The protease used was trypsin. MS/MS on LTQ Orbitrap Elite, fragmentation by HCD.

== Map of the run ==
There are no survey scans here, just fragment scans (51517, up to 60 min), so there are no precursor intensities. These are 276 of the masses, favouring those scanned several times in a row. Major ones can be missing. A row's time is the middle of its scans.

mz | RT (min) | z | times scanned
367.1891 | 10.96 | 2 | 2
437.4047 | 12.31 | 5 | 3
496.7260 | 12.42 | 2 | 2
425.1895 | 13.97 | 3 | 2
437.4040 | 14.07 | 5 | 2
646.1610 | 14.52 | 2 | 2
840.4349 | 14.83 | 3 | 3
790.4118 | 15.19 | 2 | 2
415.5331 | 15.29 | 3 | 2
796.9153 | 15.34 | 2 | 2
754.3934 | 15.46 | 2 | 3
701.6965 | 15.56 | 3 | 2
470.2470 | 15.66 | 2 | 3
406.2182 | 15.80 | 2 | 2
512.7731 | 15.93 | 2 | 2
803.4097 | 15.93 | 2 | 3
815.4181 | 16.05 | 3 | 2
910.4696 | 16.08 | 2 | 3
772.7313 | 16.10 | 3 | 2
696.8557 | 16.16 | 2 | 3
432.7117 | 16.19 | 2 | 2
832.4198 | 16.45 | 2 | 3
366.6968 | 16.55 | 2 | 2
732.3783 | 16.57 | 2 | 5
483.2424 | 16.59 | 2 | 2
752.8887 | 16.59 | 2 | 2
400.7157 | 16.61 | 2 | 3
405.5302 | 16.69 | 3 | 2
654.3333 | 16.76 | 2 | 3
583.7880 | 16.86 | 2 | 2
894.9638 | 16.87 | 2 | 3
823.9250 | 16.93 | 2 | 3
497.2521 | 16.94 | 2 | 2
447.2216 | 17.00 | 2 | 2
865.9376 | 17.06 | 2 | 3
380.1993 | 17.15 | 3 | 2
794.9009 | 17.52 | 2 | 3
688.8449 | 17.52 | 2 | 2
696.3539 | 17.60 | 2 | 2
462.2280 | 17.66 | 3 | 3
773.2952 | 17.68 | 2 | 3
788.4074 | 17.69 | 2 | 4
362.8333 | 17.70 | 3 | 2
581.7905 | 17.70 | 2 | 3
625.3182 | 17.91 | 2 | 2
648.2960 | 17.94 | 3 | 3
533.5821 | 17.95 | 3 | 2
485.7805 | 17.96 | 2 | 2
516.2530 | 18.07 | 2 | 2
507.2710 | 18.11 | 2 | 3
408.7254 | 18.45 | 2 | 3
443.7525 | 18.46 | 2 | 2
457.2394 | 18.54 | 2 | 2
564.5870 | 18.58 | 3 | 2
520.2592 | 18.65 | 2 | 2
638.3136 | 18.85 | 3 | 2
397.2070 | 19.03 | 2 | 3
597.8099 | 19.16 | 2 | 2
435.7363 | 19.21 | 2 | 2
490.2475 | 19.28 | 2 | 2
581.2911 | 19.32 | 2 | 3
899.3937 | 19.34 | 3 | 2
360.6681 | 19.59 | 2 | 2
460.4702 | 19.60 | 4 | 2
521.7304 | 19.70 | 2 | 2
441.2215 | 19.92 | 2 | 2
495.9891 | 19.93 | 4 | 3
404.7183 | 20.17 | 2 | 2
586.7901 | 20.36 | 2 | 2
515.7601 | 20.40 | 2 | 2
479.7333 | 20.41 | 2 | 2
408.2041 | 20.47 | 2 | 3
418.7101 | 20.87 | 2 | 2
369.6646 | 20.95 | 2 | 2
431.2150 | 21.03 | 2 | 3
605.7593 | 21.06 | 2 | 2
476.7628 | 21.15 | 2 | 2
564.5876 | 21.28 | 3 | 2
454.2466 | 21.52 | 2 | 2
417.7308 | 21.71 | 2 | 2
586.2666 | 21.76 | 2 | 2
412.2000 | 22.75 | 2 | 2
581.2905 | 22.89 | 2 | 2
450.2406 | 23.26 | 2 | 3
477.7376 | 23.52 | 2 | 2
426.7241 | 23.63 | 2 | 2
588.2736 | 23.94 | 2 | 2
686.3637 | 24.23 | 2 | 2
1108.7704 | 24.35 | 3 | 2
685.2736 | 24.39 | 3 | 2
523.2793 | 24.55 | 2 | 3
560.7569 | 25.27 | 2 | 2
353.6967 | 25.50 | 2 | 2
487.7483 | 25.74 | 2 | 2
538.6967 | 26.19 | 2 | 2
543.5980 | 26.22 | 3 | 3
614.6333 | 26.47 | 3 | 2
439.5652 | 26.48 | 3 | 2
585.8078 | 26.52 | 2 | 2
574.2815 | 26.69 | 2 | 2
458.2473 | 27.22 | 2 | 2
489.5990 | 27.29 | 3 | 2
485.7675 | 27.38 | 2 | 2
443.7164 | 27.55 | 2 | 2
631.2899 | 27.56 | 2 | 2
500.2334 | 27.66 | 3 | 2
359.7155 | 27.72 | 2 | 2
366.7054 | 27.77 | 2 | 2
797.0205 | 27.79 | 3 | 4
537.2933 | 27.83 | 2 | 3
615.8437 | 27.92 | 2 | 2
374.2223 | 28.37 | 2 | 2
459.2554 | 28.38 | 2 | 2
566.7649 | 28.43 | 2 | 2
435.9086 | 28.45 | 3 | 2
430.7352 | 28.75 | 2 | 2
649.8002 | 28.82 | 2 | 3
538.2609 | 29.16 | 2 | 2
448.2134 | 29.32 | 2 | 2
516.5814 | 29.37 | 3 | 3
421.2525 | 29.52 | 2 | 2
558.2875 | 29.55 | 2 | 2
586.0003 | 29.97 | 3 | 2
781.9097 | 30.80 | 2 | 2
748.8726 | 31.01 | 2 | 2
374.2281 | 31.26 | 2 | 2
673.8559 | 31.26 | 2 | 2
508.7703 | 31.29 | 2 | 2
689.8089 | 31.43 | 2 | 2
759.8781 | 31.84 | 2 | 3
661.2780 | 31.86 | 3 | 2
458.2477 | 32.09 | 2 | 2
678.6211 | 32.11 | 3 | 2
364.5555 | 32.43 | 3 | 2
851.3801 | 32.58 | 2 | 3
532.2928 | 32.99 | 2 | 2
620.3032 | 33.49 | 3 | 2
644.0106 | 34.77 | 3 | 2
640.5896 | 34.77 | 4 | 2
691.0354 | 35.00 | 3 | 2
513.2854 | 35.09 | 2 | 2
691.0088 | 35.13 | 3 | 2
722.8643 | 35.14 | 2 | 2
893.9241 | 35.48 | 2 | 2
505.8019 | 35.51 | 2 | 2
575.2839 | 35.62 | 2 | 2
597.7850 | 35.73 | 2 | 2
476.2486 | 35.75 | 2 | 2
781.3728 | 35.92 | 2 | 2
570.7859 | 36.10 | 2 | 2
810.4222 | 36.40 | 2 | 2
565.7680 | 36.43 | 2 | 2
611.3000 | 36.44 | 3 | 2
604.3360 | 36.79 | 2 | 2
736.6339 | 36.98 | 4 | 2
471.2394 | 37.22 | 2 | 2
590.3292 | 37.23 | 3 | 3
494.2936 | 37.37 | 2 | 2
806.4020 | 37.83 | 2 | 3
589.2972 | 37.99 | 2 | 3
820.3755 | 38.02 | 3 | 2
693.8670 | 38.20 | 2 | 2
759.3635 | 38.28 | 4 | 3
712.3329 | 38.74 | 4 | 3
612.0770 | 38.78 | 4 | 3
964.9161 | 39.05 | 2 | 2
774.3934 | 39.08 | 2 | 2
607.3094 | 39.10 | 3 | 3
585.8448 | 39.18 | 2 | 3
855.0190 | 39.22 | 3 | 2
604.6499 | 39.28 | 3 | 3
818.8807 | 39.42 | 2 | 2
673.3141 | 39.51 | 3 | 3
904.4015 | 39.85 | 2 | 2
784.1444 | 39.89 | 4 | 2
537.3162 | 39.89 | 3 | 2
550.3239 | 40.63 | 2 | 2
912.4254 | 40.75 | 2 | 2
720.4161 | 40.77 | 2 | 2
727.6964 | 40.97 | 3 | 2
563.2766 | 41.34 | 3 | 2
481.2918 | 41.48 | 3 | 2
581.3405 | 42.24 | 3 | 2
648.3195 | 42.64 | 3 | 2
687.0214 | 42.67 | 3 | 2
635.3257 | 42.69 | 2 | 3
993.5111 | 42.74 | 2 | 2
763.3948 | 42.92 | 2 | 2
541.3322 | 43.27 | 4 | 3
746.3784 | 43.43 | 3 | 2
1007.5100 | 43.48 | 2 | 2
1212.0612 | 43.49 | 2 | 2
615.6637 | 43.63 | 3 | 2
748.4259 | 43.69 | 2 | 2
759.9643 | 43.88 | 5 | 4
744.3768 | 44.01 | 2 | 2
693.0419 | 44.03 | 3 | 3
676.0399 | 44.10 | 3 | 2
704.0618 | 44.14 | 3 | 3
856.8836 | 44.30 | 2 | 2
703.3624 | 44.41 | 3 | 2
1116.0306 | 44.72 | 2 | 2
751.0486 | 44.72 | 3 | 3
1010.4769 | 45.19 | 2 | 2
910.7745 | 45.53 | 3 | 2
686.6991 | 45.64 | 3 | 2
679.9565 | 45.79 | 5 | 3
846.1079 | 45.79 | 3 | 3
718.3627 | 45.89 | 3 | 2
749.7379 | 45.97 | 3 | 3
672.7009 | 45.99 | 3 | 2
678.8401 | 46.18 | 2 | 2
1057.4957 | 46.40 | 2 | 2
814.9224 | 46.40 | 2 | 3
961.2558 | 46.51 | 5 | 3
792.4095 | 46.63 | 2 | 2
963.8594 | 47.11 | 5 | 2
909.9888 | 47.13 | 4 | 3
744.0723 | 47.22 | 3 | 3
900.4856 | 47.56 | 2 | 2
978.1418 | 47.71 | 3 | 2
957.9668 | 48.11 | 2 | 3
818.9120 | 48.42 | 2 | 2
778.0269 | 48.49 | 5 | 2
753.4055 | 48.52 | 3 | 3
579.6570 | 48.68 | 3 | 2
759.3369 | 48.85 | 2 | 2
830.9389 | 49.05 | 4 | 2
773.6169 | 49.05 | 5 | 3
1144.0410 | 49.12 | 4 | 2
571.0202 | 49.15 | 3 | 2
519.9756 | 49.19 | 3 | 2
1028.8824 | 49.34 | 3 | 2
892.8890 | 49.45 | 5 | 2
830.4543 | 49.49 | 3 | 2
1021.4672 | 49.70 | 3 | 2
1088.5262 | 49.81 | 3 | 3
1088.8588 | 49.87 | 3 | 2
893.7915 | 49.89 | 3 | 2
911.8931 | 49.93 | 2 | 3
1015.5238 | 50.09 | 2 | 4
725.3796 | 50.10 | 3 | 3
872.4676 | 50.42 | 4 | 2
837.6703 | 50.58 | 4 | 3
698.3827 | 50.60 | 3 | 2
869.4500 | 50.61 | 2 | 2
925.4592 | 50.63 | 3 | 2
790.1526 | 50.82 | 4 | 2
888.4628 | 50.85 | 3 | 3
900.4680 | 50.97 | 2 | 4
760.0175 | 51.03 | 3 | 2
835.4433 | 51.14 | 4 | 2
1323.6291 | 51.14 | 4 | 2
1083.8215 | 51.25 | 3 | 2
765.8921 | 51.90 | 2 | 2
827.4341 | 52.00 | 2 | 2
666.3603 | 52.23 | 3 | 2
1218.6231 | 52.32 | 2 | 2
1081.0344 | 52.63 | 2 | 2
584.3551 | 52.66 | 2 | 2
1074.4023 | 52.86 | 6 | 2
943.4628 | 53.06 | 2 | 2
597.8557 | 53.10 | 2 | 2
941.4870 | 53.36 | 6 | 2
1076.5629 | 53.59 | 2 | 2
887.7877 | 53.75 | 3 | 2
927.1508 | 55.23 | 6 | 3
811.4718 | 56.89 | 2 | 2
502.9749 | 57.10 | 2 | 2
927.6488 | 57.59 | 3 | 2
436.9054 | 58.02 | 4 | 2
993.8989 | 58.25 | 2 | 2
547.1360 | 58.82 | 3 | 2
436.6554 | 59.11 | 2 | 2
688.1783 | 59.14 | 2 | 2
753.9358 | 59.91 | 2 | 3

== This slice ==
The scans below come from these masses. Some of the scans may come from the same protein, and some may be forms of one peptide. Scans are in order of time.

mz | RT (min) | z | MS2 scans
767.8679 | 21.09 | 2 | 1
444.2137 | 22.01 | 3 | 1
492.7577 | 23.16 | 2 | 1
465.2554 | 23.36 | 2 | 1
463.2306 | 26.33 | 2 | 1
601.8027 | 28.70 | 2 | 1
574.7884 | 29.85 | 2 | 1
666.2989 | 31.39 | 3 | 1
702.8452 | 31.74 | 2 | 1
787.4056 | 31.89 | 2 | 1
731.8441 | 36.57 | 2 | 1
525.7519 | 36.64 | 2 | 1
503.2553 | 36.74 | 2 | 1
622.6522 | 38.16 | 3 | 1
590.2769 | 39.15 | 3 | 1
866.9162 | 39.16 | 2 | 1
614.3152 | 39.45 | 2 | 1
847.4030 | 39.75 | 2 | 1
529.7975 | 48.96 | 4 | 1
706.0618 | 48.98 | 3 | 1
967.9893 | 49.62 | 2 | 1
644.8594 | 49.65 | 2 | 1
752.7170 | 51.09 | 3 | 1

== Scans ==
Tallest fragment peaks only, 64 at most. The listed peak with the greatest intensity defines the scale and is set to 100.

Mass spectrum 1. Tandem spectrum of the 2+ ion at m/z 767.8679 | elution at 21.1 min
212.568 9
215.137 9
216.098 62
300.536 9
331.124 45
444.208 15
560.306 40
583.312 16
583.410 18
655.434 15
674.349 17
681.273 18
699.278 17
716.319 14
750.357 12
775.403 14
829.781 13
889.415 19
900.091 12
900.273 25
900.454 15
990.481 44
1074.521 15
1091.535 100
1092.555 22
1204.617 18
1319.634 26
Peak identities: y5 560.306, y6 +N 674.349, y7 +T 775.403, y9 +TN 990.481, y10 +T 1091.535, y11 +I 1204.617, y12 +D 1319.634, b2 +NT 216.098, b3 +D 331.124, b4 +I 444.208, y10-NH3 1074.521, internal IT 215.137
Best match: NTDITTNTNPSTQK [firm, 99%]

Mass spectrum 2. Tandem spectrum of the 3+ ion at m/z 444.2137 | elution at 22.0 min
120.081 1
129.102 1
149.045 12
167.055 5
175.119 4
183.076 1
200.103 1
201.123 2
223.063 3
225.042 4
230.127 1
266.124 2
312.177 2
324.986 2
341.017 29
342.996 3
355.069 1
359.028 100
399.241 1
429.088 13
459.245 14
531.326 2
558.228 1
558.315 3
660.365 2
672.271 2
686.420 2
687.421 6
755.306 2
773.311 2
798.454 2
Peak identities: y1 +R 175.119, y2 +H 312.177, y3 +F 459.245, y3 2+ 230.127, y4 +V 558.315, b3 +AGH 266.124, b5 +YE 558.228, b6 +N 672.271, b7-H2O 755.306, imm. F 120.081
Best match: AGHYENTVFHR [good, 90%]

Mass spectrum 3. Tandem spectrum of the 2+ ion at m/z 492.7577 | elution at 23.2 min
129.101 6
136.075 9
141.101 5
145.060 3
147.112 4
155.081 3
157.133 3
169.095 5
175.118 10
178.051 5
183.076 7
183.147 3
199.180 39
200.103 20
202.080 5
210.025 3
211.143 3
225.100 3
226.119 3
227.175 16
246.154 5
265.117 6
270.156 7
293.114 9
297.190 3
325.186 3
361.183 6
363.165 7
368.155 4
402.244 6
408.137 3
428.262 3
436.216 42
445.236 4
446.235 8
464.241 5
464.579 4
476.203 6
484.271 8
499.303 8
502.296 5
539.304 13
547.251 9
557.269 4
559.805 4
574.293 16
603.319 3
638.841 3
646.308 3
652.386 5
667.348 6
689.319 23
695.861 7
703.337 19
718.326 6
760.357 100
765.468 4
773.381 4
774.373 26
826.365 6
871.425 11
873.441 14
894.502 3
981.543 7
Peak identities: y1 +R 175.118, y3 +GE 361.183, y4 +D 476.203, y5 +A 547.251, y6 +V 646.308, y7 +G 703.337, y8 +A 774.373, y9 +P 871.425, y9 2+ 436.216, b2 +IP 211.143, y5-H2O 2+ 265.117, a2 183.147, internal PAG 226.119, internal PAGV 325.186
Best match: IPAGVADGER [firm, 99%]
Likely interfering peptide: SGGASHSELIHNLR (3+, m/z 493.25): b2 145.060, b3 202.080, y3 402.244, y4 539.304, y5 652.386, y6 765.468, b9 826.365, y8 981.543

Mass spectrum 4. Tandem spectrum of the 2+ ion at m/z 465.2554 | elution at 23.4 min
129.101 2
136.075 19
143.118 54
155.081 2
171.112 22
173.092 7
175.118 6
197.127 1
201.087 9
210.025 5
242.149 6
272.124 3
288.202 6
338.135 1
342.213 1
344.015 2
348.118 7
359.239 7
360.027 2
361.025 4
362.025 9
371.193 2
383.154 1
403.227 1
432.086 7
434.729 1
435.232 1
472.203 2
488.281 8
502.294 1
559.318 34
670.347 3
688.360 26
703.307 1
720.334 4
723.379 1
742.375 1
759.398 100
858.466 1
Peak identities: y1 +R 175.118, y2 +I 288.202, y3 +A 359.239, y4 +E 488.281, y5 +A 559.318, y6 +E 688.360, y7 +A 759.398, y8 +V 858.466, b2 +AV 171.112, b3 +A 242.149, b4 +E 371.193, y3-NH3 342.213, y6-H2O 670.347, y7-NH3 742.375, a2 143.118, internal AE-CO 173.092, internal AE 201.087, internal AEA 272.124
Best match: AVAEAEAIR [firm, 99%]

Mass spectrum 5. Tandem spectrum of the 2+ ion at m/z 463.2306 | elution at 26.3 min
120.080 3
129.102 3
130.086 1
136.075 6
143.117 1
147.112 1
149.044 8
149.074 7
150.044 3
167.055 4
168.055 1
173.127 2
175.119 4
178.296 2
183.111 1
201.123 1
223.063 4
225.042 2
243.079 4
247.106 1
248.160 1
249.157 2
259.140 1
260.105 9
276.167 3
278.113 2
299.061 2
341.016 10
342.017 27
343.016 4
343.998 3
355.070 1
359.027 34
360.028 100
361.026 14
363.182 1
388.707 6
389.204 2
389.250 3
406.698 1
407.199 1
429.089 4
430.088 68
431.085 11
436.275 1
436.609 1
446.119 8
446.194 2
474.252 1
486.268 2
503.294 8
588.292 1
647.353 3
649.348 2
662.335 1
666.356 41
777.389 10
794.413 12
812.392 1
Peak identities: y1 +R 175.119, y2 +T 276.167, y3 +L 389.250, y4 +N 503.294, y5 +Y 666.356, y6 +Q 794.413, b2 +MQ 260.105, y2-NH3 259.140, y4-NH3 486.268, y6-NH3 777.389, y6-H2O 2+ 388.707, b2-NH3 243.079, imm. Y 136.075
Best match: MQYNLTR [firm, 99%]

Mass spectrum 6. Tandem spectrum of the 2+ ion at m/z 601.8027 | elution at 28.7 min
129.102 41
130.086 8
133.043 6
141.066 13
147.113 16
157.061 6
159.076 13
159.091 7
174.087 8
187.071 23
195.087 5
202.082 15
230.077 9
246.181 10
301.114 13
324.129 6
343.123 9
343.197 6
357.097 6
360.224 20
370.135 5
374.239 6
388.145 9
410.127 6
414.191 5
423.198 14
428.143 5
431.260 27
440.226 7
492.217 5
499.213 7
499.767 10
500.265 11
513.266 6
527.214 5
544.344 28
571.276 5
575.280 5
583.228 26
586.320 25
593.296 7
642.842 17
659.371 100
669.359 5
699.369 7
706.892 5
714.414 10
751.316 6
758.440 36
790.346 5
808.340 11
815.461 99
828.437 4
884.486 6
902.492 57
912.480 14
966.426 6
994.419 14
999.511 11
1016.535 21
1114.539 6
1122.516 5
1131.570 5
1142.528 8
Peak identities: y1 +K 147.113, y2 +V 246.181, y3 +N 360.224, y4 +A 431.260, y5 +L 544.344, y6 +D 659.371, y7 +V 758.440, y8 +G 815.461, y9 +S 902.492, y10 +N 1016.535, y11 +D 1131.570, b2 +AD 187.071, b3 +N 301.114, b4 +S 388.145, y1-H2O 129.102, y1-NH3 130.086, y3-NH3 343.197, y9-H2O 884.486, y10-NH3 999.511, y10-H2O 2+ 499.767, y11-NH3 1114.539, b4-H2O 370.135, b5-NH3 428.143, b6-NH3 527.214, a2 159.076, p-NH3 2+ 593.296, internal NS-CO 174.087, internal NS 202.082, internal DN 230.077, y10-H2O 2+ iso1 500.265
Best match: ADNSGVDLANVK [firm, 99%]

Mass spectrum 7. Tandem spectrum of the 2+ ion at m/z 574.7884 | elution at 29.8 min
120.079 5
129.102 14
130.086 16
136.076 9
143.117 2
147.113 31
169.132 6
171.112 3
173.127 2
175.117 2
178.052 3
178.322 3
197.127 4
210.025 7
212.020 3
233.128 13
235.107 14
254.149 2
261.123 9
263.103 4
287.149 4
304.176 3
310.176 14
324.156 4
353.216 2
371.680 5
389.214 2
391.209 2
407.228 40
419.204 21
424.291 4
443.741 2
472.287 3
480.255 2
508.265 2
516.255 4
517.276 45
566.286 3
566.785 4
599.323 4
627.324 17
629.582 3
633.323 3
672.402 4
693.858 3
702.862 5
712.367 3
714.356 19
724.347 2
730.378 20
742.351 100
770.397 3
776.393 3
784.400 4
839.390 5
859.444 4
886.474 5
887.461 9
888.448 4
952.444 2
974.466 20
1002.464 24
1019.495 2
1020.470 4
Peak identities: y1 +K 147.113, y2 +Y 310.176, y3 +P 407.228, y5 +PE 633.323, y6 +P 730.378, y7 +R 886.474, y7 2+ 443.741, y8 2+ +F 517.276, b2 +DF 263.103, b3 +R 419.204, b4 +P 516.255, b6 +PE 742.351, b6 2+ 371.680, b8 +PY 1002.464, y1-H2O 129.102, y1-NH3 130.086, y3-H2O 389.214, y6-H2O 712.367, y8-H2O 2+ 508.265, b6-H2O 724.347, a2 235.107, a3 391.209, a6 714.356, a8 974.466, internal PY-CO 233.128, internal PY 261.123, internal FR 304.176, internal PPE 324.156, internal RPPE 480.255, imm. F 120.079, imm. Y 136.076
Best match: DFRPPEPYK [firm, 99%]

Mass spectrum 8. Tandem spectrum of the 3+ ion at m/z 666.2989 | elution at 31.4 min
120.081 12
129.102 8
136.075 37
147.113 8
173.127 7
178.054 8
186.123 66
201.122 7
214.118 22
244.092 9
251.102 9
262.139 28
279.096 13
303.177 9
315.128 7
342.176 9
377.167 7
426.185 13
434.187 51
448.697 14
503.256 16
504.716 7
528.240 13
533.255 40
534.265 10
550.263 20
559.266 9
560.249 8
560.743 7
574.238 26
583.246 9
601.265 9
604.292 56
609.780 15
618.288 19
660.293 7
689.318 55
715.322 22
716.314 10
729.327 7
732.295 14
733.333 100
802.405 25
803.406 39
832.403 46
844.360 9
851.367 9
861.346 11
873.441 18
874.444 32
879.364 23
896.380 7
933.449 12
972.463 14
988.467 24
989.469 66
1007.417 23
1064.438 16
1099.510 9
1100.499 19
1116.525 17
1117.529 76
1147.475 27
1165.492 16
Peak identities: y1 +K 147.113, y2 +D 262.139, y3 +D 377.167, y4 +G 434.187, y5 +V 533.255, y6 +A 604.292, y7 +E 733.333, y8 +V 832.403, y9 +T 933.449, b2 +YD 279.096, b7 732.295, b8 +F 879.364, b9 +Q 1007.417, b10 +G 1064.438, b11 +T 1165.492, b11 2+ 583.246, y1-H2O 129.102, y7-H2O 715.322, y7-NH3 716.314, y10-H2O 972.463, b8-H2O 861.346, b11-H2O 1147.475, b11-H2O 2+ 574.238, a2 251.102, a8 851.367, p-H2O 3+ 660.293, internal TV-CO 173.127, internal TV 201.122, imm. F 120.081, imm. Y 136.075
Best match: YDSAHGTFQGTVEAVGDDK [firm, 99%]
Likely interfering peptide: NVQDAIADAEQR (2+, m/z 665.32): b2 214.118, y2 303.177, b3 342.176, y4 503.256, b5 528.240, y6 689.318, y7 802.405, y8 873.441, y9 988.467, y10 1116.525

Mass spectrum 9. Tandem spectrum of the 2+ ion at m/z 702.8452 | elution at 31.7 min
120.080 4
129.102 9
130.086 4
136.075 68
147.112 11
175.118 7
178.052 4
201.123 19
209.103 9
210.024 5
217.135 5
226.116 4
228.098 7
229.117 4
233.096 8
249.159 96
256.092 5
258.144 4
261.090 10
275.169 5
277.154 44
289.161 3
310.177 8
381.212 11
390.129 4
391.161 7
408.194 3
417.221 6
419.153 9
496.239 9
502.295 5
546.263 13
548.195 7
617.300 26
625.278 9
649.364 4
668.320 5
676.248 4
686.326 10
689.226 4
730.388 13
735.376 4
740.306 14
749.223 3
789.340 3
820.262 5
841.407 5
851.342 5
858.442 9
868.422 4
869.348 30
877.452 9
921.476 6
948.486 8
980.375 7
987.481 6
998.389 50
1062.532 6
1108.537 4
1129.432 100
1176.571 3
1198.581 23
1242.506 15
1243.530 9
Peak identities: y1 +K 147.112, y2 +Q 275.169, y4 +NI 502.295, y5 +F 649.364, y7 +NN 877.452, y8 +A 948.486, y9 +N 1062.532, y10 +N 1176.571, b2 +DL 229.117, y1-H2O 129.102, y1-NH3 130.086, y2-NH3 258.144, a2 201.123, imm. F 120.080
Best match: DLNNANNFNIQK [good, 90%]

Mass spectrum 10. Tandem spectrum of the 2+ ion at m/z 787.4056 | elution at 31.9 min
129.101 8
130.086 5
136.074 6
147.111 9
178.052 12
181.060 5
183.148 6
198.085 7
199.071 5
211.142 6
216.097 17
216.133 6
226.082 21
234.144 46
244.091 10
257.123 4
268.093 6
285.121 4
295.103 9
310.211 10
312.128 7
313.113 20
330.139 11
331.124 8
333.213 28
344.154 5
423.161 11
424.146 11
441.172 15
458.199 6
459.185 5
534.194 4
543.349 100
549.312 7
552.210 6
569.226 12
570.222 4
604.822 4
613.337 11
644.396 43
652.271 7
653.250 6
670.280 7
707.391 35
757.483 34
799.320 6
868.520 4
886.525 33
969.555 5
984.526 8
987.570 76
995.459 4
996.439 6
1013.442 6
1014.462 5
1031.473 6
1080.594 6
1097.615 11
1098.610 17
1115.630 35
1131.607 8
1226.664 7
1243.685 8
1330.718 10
Peak identities: y1 +K 147.111, y2 +S 234.144, y3 +V 333.213, y5 +PI 543.349, y6 +T 644.396, y7 +L 757.483, y8 +E 886.525, y9 +T 987.570, y10 +Q 1115.630, y11 +Q 1243.685, y12 +S 1330.718, b2 +EN 244.091, b3 +S 331.124, b4 +Q 459.185, b9 1031.473, y1-H2O 129.101, y1-NH3 130.086, y2-H2O 216.133, y8-H2O 868.520, y9-H2O 969.555, y10-H2O 1097.615, y10-NH3 1098.610, y10-H2O 2+ 549.312, y11-NH3 1226.664, y11-H2O 2+ 613.337, b2-H2O 226.082, b3-H2O 313.113, b4-H2O 441.172, b5-H2O 569.226, b5-NH3 570.222, b6-H2O 670.280, b7-H2O 799.320, b9-H2O 1013.442, a2 216.097, internal PI-CO 183.148, internal PI 211.142, internal QQ 257.123, internal PIV 310.211, internal NSQ-H2O 312.128, internal NSQ 330.139, internal SQQ 344.154, internal NSQQ 458.199
Best match: ENSQQTELTPIVSK [firm, 99%]

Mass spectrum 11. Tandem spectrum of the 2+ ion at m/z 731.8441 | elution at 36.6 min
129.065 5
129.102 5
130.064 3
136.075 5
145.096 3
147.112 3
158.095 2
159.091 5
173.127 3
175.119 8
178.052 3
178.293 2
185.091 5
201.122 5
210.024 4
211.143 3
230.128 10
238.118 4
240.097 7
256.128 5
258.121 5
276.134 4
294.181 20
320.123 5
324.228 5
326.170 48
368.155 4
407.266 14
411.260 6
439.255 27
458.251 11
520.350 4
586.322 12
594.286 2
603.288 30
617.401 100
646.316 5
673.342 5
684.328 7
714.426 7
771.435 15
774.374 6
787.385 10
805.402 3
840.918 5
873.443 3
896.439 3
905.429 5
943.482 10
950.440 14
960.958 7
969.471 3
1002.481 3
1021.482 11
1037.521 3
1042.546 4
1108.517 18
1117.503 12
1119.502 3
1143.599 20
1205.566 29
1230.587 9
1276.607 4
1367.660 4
Peak identities: y1 +R 175.119, y3 +PW 458.251, y5 +SQ 673.342, y6 +N 787.385, y7 +Y 950.440, y8 +A 1021.482, y9 +S 1108.517, y10 +P 1205.566, y10 2+ 603.288, y11 +A 1276.607, b2 +WA 258.121, y10-H2O 2+ 594.286, a2 230.128, internal APS-H2O 238.118, internal APS 256.128, imm. Y 136.075, imm. W 159.091
Best match: WAPSAYNSQPWR [firm, 99%]

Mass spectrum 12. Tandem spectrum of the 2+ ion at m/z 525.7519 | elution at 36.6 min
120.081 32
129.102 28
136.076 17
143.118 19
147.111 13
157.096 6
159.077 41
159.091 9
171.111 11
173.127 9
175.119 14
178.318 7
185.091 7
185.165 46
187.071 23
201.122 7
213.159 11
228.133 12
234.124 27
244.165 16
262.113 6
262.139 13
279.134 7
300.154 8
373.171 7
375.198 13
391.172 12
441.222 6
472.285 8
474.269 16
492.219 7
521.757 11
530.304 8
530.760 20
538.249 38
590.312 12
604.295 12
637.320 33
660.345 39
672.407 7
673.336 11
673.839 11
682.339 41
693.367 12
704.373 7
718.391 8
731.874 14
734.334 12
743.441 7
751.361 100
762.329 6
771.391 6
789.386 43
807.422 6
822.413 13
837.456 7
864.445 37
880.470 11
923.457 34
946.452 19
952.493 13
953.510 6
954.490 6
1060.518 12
Peak identities: y1 +K 147.111, y2 +D 262.139, y4 +FE 538.249, y5 +V 637.320, y6 +N 751.361, y7 +I 864.445, b2 +DA 187.071, b3 +I 300.154, b7 789.386, y1-H2O 129.102, y3-H2O 373.171, y6-NH3 734.334, a2 159.077, internal IN 228.133, internal INVF 474.269, imm. F 120.081
Best match: DAINVFEDK [good, 90%]

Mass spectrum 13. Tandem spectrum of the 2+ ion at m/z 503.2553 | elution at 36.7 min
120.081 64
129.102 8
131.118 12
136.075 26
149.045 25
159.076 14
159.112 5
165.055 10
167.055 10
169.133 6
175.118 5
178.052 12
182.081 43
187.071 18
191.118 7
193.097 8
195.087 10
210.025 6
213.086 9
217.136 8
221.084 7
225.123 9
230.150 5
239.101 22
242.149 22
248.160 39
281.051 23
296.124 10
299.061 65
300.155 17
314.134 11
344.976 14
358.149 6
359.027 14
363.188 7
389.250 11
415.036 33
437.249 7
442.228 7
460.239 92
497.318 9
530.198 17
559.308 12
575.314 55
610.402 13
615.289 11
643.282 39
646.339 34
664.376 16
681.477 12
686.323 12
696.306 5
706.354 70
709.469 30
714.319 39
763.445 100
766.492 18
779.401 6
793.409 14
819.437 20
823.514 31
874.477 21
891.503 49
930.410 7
Peak identities: y1 +R 175.118, y3 +IT 389.250, y5 +AD 575.314, y6 +M 706.354, y7 +L 819.437, b2 +DA 187.071, b3 +L 300.155, a2 159.076
Best match: DALMADITR [firm, 98%]

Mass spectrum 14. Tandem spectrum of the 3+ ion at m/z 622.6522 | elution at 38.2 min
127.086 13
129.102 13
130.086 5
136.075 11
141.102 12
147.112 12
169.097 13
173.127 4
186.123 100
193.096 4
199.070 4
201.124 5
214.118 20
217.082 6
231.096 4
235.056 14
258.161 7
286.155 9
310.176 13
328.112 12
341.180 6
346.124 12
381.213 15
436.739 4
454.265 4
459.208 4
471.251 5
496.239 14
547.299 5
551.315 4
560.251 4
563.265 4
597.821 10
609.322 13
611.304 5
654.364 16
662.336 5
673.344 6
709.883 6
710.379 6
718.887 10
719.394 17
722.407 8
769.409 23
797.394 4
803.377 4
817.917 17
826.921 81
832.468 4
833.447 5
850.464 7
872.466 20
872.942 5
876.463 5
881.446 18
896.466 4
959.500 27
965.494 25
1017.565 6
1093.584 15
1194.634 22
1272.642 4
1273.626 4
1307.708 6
Peak identities: y1 +K 147.112, y2 +Y 310.176, y3 +A 381.213, y4 +D 496.239, y5 +L 609.322, y6 +L 722.407, y7 +Q 850.464, y8 +D 965.494, y9 +K 1093.584, y9 2+ 547.299, y10 +T 1194.634, y10 2+ 597.821, y11 +L 1307.708, y11 2+ 654.364, y12 2+ +E 718.887, y13 2+ +T 769.409, y14 2+ +D 826.921, y15 2+ +V 876.463, b2 +NV 214.118, y1-H2O 129.102, y1-NH3 130.086, y12-H2O 2+ 709.883, y14-H2O 2+ 817.917, a2 186.123, internal DT-H2O 199.070, internal DT 217.082, internal TE 231.096, internal DTE-H2O 328.112, internal DTE 346.124, internal DTEL 459.208, imm. Y 136.075, y12-H2O 2+ iso1 710.379, y12 2+ iso1 719.394
Best match: NVDTELTKDQLLDAYK [firm, 99%]

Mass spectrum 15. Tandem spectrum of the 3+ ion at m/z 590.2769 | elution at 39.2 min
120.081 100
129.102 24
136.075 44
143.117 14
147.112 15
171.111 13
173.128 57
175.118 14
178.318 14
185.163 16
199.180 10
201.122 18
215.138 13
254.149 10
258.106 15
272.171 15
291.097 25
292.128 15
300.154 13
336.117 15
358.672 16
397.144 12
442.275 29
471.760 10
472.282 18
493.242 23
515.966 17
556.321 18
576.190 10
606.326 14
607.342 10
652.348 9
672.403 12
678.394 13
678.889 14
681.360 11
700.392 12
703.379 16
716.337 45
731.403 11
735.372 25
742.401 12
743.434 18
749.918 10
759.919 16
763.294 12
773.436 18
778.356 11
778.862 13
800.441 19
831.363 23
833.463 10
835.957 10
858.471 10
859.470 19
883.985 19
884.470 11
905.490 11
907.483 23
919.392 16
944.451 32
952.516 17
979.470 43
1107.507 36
Peak identities: y1 +K 147.112, y6 716.337, y6 2+ 358.672, y7 +D 831.363, y8 +L 944.451, y9 +Y 1107.507, b3 +SGF 292.128, y1-H2O 129.102, internal ADA 258.106, internal DAI 300.154, imm. F 120.081, imm. Y 136.075
Best match: SGFADAIYLDPM[+15.9949]THSK [good, 90%]

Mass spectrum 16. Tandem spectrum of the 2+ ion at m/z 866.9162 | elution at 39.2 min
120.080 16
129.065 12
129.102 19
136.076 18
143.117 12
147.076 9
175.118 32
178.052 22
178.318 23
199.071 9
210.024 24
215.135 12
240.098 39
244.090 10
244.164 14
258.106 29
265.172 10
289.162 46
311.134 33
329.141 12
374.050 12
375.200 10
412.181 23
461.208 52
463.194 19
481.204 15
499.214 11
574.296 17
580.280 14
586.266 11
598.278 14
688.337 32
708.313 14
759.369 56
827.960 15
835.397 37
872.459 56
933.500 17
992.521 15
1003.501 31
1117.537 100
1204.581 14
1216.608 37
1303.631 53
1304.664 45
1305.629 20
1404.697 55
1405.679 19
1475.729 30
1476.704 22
Peak identities: y1 +R 175.118, y2 +N 289.162, y4 +GD 461.208, y5 +I 574.296, y6 +N 688.337, y7 +A 759.369, y8 +L 872.459, y9 +M 1003.501, y10 +N 1117.537, y11 +V 1216.608, y12 +S 1303.631, y13 +T 1404.697, y14 +A 1475.729, b2 +EQ 258.106, b3 +A 329.141, b2-H2O 240.098, b3-H2O 311.134, b4-H2O 412.181, b5-H2O 499.214, b6-H2O 598.278
Best match: EQATSVNMLANIGDNR [firm, 99%]

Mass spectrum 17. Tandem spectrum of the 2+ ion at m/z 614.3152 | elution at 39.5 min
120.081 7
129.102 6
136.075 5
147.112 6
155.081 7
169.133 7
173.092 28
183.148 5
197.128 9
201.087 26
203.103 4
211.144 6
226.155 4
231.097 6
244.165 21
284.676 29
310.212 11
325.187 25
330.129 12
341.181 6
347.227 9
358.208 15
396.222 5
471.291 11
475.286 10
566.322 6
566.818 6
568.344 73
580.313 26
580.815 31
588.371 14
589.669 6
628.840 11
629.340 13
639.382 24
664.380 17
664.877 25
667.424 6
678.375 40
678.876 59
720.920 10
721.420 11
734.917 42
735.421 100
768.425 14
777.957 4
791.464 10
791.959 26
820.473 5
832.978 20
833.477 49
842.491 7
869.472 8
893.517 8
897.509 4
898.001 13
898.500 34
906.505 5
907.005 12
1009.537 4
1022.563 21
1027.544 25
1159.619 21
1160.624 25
Peak identities: y1 +K 147.112, y3 +SL 347.227, y4 +Q 475.286, y5 +I 588.371, y7 +YF 898.500, y8 +E 1027.544, b2 +AE 201.087, b3 +E 330.129, y1-H2O 129.102, y8-H2O 1009.537, a2 173.092, imm. F 120.081, imm. Y 136.075
Best match: AEEYFIQSLK [firm, 99%]

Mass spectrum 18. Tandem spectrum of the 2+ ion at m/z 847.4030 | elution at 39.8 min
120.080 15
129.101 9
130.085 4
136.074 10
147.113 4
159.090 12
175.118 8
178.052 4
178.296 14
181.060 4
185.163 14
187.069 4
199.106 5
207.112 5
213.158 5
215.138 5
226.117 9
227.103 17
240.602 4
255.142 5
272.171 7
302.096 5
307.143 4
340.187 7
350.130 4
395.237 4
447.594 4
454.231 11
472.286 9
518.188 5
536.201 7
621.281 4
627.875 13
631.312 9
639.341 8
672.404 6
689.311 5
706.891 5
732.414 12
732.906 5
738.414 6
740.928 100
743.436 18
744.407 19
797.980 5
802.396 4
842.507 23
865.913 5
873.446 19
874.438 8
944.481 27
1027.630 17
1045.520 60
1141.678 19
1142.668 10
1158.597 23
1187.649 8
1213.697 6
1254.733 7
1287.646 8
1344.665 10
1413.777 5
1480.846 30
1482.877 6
Peak identities: y1 +R 175.118, y5 631.312, y6 +I 744.407, y7 +E 873.446, y8 +A 944.481, y9 +T 1045.520, y10 +I 1158.597, y11 +E 1287.646, y12 +G 1344.665, b3 +FSD 350.130, b5 +GE 536.201, b5-H2O 518.188, a2 207.112, internal DGE 302.096, imm. F 120.080
Best match: FSDGEITAEINENVR [firm, 99%]

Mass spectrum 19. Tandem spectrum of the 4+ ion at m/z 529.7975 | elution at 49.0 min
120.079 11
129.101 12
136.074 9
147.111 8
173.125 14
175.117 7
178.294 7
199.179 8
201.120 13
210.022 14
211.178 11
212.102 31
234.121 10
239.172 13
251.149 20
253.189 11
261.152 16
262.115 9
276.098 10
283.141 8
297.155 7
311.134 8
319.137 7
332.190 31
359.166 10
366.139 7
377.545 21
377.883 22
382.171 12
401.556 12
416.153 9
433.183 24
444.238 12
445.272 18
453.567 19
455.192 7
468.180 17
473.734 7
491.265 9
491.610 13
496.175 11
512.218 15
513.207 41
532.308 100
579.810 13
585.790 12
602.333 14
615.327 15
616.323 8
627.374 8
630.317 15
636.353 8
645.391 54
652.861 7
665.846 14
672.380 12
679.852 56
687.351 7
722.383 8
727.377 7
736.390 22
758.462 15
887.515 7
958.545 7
Peak identities: y1 +K 147.111, y2 +N 261.152, y3 +A 332.190, y4 +I 445.272, y5 +S 532.308, y6 +L 645.391, y7 +L 758.462, y8 +E 887.515, y9 +A 958.545, b2 +HL 251.149, b8 2+ 473.734, b10 2+ +LV 579.810, b11 2+ +A 615.327, b12 2+ +E 679.852, b12 3+ 453.567, b13 2+ +L 736.390, b13 3+ 491.265, y1-H2O 129.101, y6-H2O 627.374, b13-H2O 2+ 727.377, internal LS-CO 173.125, internal LS 201.120
Best match: HLIHSDKDLVAELLSIANK [firm, 99%]

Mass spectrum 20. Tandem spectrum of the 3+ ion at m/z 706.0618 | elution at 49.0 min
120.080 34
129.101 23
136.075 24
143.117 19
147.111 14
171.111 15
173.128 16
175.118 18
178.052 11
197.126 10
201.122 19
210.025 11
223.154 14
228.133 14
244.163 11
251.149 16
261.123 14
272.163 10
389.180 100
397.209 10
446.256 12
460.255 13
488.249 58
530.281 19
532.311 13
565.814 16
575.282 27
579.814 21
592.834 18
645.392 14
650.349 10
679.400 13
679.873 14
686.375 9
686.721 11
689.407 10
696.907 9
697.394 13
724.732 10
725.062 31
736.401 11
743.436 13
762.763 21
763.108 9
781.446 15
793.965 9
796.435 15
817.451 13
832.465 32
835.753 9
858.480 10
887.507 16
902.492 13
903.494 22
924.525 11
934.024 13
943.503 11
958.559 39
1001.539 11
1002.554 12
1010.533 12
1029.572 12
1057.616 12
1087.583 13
Same neutral mass as scan 19, in a different charge state and at about the same time. Shared peaks include that scan's b2, b10 2+, b13 2+, y1, y5, y6, y8 and y9.
Peak identities: y1 +K 147.111, y5 532.311, y6 +L 645.392, y8 +EL 887.507, y9 +A 958.559, y10 +V 1057.616, b2 +HL 251.149, b9 2+ 530.281, b10 2+ +V 579.814, b13 2+ +AEL 736.401, y1-H2O 129.101, y17-H2O 2+ 924.525, a2 223.154
Best match: HLIHSDKDLVAELLSIANK [good, 90%]

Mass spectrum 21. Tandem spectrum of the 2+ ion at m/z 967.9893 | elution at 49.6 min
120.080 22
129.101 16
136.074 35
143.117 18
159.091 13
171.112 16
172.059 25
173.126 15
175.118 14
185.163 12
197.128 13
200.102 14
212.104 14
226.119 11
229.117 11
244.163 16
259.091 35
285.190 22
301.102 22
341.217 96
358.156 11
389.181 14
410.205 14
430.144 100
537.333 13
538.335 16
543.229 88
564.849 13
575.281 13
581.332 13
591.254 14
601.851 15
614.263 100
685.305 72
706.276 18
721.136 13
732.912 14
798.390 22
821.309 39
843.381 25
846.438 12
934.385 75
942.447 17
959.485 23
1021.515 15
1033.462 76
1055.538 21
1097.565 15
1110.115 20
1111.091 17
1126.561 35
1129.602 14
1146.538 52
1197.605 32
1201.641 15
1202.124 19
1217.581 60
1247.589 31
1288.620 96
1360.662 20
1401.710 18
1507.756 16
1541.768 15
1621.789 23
Peak identities: y2 +PK 244.163, y3 +P 341.217, y5 +PV 537.333, y11 1247.589, y12 +L 1360.662, y13 +F 1507.756, y14 +N 1621.789, b3 +AAG 200.102, y1-H2O 129.101, b5-NH3 410.205, imm. F 120.080, imm. Y 136.074, y5 iso1 538.335
Best match: AAGINFLDTAEMYPVPPK with an M+1 precursor [good, 90%]

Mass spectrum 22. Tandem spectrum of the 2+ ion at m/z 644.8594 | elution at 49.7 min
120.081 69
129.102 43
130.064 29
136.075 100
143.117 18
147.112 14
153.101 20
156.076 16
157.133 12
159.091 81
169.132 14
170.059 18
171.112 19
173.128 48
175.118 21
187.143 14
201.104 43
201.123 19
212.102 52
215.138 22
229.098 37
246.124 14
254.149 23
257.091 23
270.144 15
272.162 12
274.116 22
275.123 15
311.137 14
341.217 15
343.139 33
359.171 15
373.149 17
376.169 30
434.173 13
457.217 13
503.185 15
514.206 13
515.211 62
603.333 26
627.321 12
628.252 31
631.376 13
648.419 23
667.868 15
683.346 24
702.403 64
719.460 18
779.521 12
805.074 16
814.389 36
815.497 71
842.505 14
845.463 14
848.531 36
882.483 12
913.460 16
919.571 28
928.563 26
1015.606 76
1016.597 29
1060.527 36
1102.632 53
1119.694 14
Peak identities: y1 +K 147.112, y5 603.333, y6 +V 702.403, y7 +L 815.497, y8 +I 928.563, y9 +S 1015.606, y10 +S 1102.632, b2 +WS 274.116, y1-H2O 129.102, b3-H2O 343.139, a2 246.124, imm. W 159.091
Best match: WSSILVEDLVK [firm, 99%]

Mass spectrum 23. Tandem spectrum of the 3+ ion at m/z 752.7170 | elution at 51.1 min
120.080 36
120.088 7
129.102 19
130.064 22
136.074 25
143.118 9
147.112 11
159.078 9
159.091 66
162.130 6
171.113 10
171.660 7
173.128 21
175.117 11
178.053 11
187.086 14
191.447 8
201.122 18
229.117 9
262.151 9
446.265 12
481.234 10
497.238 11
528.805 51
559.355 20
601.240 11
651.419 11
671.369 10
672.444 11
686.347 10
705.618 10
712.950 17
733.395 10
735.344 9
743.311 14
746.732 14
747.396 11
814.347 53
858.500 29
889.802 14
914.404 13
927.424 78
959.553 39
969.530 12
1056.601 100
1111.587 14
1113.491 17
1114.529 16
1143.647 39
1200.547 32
Peak identities: y1 +R 175.117, y2 +S 262.151, y4 +AI 446.265, y5 +I 559.355, y6 +L 672.444, y8 +GE 858.500, y9 +T 959.553, y10 +P 1056.601, y10 2+ 528.805, y11 +S 1143.647, b6 601.240, b8 +AA 743.311, b9 +A 814.347, b10 +L 927.424, b11 +W 1113.491, b12 +S 1200.547, internal TG 159.078, internal IS-CO 173.128, internal IS 201.122, imm. Y 136.074, imm. W 159.091
Best match: DGYGHAAAALWSPTGELIAISR [firm, 99%]

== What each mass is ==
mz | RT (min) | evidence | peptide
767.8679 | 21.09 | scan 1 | NTDITTNTNPSTQK
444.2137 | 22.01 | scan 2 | AGHYENTVFHR
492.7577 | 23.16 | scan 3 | IPAGVADGER
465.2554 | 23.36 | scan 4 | AVAEAEAIR
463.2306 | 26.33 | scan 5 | MQYNLTR
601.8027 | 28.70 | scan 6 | ADNSGVDLANVK
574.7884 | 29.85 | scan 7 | DFRPPEPYK
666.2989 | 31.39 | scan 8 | YDSAHGTFQGTVEAVGDDK
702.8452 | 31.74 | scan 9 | DLNNANNFNIQK
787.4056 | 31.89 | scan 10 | ENSQQTELTPIVSK
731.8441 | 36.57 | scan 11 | WAPSAYNSQPWR
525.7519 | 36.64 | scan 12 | DAINVFEDK
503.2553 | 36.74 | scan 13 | DALMADITR
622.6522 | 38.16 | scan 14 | NVDTELTKDQLLDAYK
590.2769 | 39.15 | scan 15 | SGFADAIYLDPM[+15.9949]THSK
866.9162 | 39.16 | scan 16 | EQATSVNMLANIGDNR
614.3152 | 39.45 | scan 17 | AEEYFIQSLK
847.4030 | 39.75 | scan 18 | FSDGEITAEINENVR
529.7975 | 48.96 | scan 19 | HLIHSDKDLVAELLSIANK
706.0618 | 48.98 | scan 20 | HLIHSDKDLVAELLSIANK
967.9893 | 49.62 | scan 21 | AAGINFLDTAEMYPVPPK with an M+1 precursor
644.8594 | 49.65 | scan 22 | WSSILVEDLVK
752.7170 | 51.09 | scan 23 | DGYGHAAAALWSPTGELIAISR